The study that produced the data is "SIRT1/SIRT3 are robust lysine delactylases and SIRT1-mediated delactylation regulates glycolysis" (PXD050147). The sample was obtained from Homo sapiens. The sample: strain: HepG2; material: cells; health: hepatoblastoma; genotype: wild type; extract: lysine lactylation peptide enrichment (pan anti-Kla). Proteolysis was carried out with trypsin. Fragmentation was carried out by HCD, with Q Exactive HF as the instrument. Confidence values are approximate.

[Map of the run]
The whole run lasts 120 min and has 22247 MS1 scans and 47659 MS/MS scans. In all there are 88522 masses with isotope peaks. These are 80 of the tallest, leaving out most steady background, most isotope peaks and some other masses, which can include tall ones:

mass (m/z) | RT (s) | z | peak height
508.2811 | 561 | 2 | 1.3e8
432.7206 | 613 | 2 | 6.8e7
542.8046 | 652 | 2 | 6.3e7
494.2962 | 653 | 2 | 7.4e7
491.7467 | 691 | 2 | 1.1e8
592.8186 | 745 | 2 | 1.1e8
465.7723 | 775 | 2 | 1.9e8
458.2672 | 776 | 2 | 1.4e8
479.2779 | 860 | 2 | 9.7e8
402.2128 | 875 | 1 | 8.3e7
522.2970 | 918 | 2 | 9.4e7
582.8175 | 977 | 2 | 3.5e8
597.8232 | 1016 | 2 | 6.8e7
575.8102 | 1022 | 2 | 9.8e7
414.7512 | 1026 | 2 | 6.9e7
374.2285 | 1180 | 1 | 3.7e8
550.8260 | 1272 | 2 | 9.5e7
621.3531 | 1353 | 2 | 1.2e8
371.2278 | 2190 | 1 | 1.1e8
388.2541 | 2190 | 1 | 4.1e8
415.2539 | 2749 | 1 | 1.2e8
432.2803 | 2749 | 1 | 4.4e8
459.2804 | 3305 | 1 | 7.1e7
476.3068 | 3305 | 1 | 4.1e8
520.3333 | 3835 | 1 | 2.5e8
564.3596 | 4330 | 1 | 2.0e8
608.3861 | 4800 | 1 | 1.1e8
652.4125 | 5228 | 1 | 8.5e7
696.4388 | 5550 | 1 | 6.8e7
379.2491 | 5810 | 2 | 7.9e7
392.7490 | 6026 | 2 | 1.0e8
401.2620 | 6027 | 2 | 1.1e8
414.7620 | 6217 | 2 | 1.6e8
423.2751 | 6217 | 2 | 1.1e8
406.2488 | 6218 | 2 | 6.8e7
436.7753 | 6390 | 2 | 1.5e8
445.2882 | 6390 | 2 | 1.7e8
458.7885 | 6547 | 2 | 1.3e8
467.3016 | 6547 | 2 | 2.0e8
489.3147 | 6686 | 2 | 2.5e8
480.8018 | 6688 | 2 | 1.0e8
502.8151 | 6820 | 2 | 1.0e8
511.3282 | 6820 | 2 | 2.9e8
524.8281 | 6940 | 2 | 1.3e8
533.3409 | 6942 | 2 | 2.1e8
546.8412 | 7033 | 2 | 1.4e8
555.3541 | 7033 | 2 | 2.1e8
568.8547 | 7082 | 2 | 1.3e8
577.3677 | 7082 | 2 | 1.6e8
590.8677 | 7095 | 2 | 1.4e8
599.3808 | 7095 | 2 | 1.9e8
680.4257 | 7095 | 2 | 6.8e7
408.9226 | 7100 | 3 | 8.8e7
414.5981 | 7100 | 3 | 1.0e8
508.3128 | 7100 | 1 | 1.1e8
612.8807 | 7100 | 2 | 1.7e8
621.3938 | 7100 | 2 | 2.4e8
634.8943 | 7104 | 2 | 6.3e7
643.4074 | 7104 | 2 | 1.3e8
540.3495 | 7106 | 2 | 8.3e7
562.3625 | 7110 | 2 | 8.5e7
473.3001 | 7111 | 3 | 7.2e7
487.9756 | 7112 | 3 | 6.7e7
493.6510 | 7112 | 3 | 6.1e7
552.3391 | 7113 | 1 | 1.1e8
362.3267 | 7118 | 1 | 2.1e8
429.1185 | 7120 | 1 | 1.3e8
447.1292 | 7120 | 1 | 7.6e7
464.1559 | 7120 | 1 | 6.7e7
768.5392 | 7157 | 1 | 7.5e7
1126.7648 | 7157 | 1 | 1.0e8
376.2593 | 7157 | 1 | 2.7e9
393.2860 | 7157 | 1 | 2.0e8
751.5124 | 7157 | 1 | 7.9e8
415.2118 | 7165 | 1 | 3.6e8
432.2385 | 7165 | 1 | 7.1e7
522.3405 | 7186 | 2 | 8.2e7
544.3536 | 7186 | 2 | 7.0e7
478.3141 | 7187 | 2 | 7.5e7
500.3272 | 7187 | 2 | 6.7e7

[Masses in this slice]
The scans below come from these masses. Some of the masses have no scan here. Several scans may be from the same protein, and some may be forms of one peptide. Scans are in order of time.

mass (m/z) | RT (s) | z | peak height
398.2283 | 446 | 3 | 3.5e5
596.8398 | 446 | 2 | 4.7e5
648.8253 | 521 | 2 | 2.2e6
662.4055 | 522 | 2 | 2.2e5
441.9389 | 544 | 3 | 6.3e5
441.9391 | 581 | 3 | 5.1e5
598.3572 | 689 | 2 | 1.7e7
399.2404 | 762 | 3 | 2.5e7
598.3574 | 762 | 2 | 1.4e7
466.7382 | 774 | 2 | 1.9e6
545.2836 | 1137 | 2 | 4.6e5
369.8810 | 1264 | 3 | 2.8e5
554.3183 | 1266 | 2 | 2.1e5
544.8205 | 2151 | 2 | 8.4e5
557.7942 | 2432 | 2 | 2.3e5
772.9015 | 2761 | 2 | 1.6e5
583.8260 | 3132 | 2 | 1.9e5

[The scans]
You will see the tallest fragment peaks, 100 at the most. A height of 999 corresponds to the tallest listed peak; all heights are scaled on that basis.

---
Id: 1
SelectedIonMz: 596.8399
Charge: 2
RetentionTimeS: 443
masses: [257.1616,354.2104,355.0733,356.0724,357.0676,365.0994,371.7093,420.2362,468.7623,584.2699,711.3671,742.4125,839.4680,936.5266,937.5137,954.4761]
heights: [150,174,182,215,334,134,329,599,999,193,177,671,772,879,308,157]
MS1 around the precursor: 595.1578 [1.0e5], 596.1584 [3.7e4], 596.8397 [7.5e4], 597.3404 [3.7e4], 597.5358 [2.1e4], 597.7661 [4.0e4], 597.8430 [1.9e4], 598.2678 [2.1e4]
Top candidate: AGKPPPPGK(lac)SGK, unlikely
Fragment assignments:
y7: 742.4125
y7^2: 371.7093
y8: 839.4680
y8^2: 420.2362
y9: 936.5266
y9^2: 468.7623
b3: 257.1616

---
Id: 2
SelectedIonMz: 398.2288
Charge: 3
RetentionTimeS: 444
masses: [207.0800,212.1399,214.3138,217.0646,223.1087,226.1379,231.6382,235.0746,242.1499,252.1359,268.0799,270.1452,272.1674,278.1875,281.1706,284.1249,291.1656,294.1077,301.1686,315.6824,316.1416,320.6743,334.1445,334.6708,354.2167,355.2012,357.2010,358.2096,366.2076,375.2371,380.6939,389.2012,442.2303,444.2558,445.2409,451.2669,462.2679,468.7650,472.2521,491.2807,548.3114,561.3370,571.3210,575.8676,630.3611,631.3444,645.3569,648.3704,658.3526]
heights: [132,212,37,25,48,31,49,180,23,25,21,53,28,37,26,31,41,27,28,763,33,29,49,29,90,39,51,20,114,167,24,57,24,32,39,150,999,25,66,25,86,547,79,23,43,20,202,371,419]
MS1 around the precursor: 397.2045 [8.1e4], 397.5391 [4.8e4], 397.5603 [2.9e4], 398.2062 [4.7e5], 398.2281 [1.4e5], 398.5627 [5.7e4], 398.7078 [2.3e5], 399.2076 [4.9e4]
Top candidate: AGKPPPPGK(lac)SGK, possible
Fragment assignments:
y3: 291.1656
y4: 491.2807
y6: 645.3569
y9^2: 468.7650
b4: 354.2167
b5: 451.2669
b5^2: 226.1379
b6: 548.3114

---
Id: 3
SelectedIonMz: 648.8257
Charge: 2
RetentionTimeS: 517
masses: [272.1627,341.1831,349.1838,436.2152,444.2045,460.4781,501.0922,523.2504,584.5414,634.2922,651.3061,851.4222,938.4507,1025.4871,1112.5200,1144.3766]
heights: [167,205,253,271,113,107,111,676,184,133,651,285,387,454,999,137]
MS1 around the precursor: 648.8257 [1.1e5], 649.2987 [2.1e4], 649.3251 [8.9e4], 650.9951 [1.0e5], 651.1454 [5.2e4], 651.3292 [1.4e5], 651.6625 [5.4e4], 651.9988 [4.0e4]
Top candidate: ALSSSK(lac)QSSSSR, probable
Fragment assignments:
y3: 349.1838
y4: 436.2152
y5: 523.2504
y6: 651.3061
y7: 851.4222
y8: 938.4507
y9: 1025.4871
y10: 1112.5200
b3: 272.1627
b4-18: 341.1831

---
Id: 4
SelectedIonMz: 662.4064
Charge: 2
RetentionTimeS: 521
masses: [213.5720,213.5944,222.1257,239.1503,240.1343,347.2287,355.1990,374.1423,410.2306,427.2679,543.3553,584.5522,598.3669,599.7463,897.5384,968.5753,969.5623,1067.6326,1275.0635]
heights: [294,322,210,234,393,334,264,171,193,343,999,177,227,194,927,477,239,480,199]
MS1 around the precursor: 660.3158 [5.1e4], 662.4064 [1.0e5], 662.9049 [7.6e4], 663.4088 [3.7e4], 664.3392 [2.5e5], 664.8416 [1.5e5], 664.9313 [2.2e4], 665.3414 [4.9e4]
Top candidate: KQVAPEKPVK(lac)K, possible; KQVAPEKPVKK(lac), unlikely
Fragment assignments (top candidate):
y2: 347.2287
y4: 543.3553
y7: 897.5384
y8: 968.5753
y9: 1067.6326
y10^2: 598.3669
b4: 427.2679
b2-18: 239.1503
b2-17: 240.1343
int PEK: 355.1990

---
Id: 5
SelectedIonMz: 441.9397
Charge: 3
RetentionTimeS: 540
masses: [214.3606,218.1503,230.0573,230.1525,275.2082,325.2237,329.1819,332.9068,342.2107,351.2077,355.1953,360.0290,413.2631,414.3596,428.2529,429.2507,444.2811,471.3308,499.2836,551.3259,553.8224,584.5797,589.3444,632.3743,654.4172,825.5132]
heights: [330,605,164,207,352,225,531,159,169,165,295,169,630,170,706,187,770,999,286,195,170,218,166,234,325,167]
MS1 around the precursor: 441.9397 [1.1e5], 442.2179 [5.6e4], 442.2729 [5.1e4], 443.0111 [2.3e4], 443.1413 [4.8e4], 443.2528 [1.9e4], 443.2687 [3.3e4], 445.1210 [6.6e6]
Top candidate: K(lac)QVAPEKPVKK, likely
Fragment assignments:
y2: 275.2082
y4: 471.3308
y7: 825.5132
y7^2: 413.2631
b2: 329.1819
b3: 428.2529
b4: 499.2836
b10^2: 589.3444
y10-17^2: 553.8224
int KPV: 325.2237
int PEK: 355.1953

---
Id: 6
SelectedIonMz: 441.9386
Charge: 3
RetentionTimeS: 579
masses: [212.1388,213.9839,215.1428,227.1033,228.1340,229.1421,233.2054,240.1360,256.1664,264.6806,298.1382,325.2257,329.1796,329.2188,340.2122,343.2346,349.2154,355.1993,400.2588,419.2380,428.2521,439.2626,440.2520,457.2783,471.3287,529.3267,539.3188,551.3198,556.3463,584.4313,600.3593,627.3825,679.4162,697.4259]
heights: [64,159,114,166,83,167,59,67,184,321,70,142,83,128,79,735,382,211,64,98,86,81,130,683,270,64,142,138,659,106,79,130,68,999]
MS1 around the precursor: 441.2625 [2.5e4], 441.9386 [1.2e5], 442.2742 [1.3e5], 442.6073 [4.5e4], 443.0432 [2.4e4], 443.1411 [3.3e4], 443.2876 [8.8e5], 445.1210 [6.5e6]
Top candidate: K(lac)KQVAPEKPVK, probable
Fragment assignments:
y3: 343.2346
y4: 471.3287
y6: 697.4259
y6^2: 349.2154
b2: 329.2188
b3: 457.2783
b3^2: 229.1421
b4: 556.3463
b5: 627.3825
y3-18: 325.2257
y6-18: 679.4162
y6-18^2: 340.2122
b3-18: 439.2626
b3-17: 440.2520
b4-17: 539.3188
int PE: 227.1033
int QV: 228.1340
int APE: 298.1382
int PEK: 355.1993
int PEKPV: 551.3198

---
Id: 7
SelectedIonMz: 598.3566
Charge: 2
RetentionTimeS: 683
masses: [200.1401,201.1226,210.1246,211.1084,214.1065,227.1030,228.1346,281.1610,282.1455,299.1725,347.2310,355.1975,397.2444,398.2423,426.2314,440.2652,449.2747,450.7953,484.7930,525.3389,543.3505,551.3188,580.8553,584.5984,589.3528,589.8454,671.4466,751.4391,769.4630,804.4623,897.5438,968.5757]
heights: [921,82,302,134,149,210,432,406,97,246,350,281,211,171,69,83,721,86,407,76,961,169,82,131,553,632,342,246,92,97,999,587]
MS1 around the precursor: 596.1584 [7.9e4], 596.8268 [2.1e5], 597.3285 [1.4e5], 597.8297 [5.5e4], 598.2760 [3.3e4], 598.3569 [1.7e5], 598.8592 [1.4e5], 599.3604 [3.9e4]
Top candidate: QVAPEKPVK(lac)K, likely; QVAPEKPVKK(lac), unlikely
Fragment assignments (top candidate):
y2: 347.2310
y4: 543.3505
y5: 671.4466
y7: 897.5438
y7^2: 449.2747
y8: 968.5757
y8^2: 484.7930
b2: 228.1346
b3: 299.1725
y4-18: 525.3389
y7-18^2: 440.2652
b2-18: 210.1246
b2-17: 211.1084
b3-18: 281.1610
b3-17: 282.1455
a2: 200.1401
precursor-18^2: 589.3528
precursor-17^2: 589.8454
int PE: 227.1030
int PEK: 355.1975
int PVK(lac): 397.2444
int PEKPV: 551.3188
int PEKPVK(lac): 751.4391

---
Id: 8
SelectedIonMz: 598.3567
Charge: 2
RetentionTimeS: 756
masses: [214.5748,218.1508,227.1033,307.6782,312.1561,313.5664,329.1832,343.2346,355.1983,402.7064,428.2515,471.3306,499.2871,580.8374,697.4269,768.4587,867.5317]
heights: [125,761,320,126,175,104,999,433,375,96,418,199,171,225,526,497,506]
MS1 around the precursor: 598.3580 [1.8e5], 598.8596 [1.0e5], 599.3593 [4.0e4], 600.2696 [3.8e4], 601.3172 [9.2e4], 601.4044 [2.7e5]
Compared with scan 6, the neutral mass is about 128.10 Da lighter. The peaks in common include scan 6's y3, y4 and y6. Shifted by that mass: scan 6's b3 to 329.1832 (b2 here), b4 to 428.2515 (b3 here), b5 to 499.2871 (b4 here).
Top candidate: K(lac)QVAPEKPVK, probable
Fragment assignments:
y3: 343.2346
y4: 471.3306
y6: 697.4269
y7: 768.4587
y8: 867.5317
b2: 329.1832
b3: 428.2515
b4: 499.2871
b2-17: 312.1561
int PE: 227.1033
int PEK: 355.1983

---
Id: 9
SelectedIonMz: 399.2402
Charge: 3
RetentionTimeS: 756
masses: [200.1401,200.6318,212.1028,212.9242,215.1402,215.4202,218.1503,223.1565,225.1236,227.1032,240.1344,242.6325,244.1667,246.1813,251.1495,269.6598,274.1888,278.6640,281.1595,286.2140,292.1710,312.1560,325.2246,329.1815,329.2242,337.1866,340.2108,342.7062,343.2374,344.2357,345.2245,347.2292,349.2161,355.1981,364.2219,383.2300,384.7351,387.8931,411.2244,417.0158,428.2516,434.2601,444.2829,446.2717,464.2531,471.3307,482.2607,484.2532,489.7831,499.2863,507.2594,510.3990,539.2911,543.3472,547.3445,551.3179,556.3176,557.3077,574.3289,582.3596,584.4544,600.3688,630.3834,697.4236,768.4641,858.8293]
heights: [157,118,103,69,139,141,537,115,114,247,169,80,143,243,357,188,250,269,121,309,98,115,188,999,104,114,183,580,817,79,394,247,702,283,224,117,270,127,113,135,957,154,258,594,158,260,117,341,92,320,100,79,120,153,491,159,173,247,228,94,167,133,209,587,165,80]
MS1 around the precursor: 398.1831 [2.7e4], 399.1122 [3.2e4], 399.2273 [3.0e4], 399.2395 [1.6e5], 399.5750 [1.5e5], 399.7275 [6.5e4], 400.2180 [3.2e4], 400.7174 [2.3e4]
Same neutral mass as scan 8, at another charge and at about the same time. The peaks in common include that scan's b2, b3, b4, y3, y4, y6 and y7.
Top candidate: K(lac)QVAPEKPVK, probable
Fragment assignments:
y2: 246.1813
y3: 343.2374
y4: 471.3307
y5: 600.3688
y6: 697.4236
y6^2: 349.2161
y7: 768.4641
y7^2: 384.7351
b2: 329.1815
b3: 428.2516
b4: 499.2863
y3-18: 325.2246
y5-18: 582.3596
y5-17^2: 292.1710
y6-18^2: 340.2108
y9-17^2: 489.7831
b2-17: 312.1560
b3-17: 411.2244
b4-17: 482.2607
int PEK-18: 337.1866
int PEK: 355.1981
int PEKPV: 551.3179

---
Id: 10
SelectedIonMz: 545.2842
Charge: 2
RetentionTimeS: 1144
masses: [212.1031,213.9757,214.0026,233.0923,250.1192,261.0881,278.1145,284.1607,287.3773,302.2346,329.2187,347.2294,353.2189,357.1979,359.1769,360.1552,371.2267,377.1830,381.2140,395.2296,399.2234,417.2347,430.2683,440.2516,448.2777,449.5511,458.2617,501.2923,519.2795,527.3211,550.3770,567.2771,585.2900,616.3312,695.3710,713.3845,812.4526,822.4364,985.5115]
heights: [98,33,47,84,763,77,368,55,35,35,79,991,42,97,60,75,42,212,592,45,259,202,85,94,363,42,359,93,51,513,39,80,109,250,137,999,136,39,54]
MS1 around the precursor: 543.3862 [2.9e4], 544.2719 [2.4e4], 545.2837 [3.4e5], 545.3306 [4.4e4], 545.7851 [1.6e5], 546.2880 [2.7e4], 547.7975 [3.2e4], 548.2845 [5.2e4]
Top candidate: NYVPPK(lac)GDK, probable
Fragment assignments:
y4: 519.2795
y5: 616.3312
y6: 713.3845
y6^2: 357.1979
y7: 812.4526
b2: 278.1145
b3: 377.1830
y6-18: 695.3710
b2-17: 261.0881
b3-17: 360.1552
a2: 250.1192
int PPK(lac): 395.2296
int PPK(lac)GD: 567.2771

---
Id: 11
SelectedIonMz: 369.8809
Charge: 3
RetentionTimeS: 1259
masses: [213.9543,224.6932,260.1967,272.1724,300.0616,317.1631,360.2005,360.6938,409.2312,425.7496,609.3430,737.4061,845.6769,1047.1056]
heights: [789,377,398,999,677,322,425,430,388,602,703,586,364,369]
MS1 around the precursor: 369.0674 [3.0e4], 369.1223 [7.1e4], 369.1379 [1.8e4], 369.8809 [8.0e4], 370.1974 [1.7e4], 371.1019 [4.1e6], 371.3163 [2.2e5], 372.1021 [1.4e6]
Top candidate: GSILQK(lac)HPR, probable
Fragment assignments:
y2: 272.1724
y3: 409.2312
y4: 609.3430
y5: 737.4061
y6^2: 425.7496
y5-17^2: 360.6938

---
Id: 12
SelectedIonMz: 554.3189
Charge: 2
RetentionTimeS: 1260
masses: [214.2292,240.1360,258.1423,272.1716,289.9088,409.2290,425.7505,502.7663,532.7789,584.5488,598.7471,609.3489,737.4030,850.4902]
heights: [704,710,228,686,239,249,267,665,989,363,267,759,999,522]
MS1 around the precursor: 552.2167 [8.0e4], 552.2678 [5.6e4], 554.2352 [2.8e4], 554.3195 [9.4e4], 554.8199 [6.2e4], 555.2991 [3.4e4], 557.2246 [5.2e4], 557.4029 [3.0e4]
The same neutral mass as scan 11, in a different charge state and at about the same time. Recurring here: scan 11's y2, y3, y4, y5 and y6^2.
Top candidate: GSILQK(lac)HPR, probable
Fragment assignments:
y2: 272.1716
y3: 409.2290
y4: 609.3489
y5: 737.4030
y6: 850.4902
y6^2: 425.7505
b3: 258.1423
b3-18: 240.1360

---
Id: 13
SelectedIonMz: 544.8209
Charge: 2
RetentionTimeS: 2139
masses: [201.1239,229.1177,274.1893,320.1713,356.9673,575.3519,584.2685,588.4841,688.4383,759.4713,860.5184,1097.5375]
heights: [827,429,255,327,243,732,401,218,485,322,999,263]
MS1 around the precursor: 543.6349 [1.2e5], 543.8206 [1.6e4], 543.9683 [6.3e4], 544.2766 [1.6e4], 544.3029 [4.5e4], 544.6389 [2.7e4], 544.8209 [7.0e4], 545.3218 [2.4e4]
Top candidate: VETAITK(lac)VR, likely
Fragment assignments:
y2: 274.1893
y4: 575.3519
y5: 688.4383
y6: 759.4713
y7: 860.5184
b2: 229.1177
a2: 201.1239

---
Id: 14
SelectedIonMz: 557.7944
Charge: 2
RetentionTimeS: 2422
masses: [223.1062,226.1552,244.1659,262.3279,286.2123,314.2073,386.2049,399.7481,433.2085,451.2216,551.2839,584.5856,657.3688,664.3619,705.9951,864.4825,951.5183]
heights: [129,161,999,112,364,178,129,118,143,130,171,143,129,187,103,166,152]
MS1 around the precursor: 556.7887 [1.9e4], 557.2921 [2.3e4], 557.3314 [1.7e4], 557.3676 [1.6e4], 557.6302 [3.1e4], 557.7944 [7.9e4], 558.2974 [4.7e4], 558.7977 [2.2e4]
Top candidate: YSK(lac)IFEQK, probable
Fragment assignments:
y4: 551.2839
y5: 664.3619
y6: 864.4825
y7: 951.5183
b3: 451.2216
y3-18: 386.2049
b3-18: 433.2085
a2: 223.1062

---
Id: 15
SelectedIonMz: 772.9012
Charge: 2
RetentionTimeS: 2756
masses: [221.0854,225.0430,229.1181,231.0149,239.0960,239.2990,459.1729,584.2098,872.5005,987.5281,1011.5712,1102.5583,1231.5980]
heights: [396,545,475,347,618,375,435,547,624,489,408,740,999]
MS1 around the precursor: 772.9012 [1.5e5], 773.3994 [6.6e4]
Top candidate: ITVEDDVGGVQGK(lac)R, unlikely
Fragment assignments:
y8: 872.5005
y9: 987.5281
y10: 1102.5583
y11: 1231.5980
int VE: 229.1181
int VEDD: 459.1729

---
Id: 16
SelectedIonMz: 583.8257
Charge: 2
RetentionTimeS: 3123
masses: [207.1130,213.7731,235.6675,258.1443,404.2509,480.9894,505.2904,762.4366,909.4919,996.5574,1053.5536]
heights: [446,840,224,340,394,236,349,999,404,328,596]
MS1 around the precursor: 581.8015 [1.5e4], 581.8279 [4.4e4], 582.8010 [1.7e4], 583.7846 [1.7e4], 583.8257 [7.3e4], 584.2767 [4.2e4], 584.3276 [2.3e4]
Top candidate: LGSFGK(lac)TLGSK, probable
Fragment assignments:
y4: 404.2509
y5: 505.2904
y7: 762.4366
y8: 909.4919
y10: 1053.5536
b3: 258.1443

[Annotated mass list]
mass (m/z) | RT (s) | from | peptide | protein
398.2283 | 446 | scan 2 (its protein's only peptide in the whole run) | AGKPPPPGK(lac)SGK (only a guess) | CBX4, if the peptide is right (rests on one peptide)
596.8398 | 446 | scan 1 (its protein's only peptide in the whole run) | AGKPPPPGK(lac)SGK (only a guess) | CBX4, if the peptide is right (rests on one peptide)
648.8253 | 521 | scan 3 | ALSSSK(lac)QSSSSR | SUB1
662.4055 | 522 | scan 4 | KQVAPEKPVK(lac)K (uncertain) | SUB1, if the peptide is right
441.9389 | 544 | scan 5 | K(lac)QVAPEKPVKK (uncertain) | SUB1, if the peptide is right
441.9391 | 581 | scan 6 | K(lac)KQVAPEKPVK | SUB1
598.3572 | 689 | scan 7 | QVAPEKPVK(lac)K (uncertain) | SUB1, if the peptide is right
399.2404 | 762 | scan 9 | K(lac)QVAPEKPVK | SUB1
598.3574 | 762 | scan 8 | K(lac)QVAPEKPVK | SUB1
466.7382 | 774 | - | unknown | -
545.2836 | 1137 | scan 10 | NYVPPK(lac)GDK | HMGB2
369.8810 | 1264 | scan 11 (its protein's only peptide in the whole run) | GSILQK(lac)HPR | EIF2B3 (rests on one peptide)
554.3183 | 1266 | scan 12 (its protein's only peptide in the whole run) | GSILQK(lac)HPR | EIF2B3 (rests on one peptide)
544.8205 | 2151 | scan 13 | VETAITK(lac)VR (uncertain) | WDR43, if the peptide is right
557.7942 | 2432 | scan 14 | YSK(lac)IFEQK | EIF3B
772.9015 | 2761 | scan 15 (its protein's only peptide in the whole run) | ITVEDDVGGVQGK(lac)R (only a guess) | RAD51AP1, if the peptide is right (rests on one peptide)
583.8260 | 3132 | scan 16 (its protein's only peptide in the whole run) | LGSFGK(lac)TLGSK | OTUD7B (rests on one peptide)

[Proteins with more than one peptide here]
- Scans 3, 6, 8 and 9: 3 peptides of Activated RNA polymerase II transcriptional coactivator p15 (SUB1, P53999). These scans cover residues 28-38 and 48-59 of its 127 residues. Scans 4, 5 and 7 may belong here too.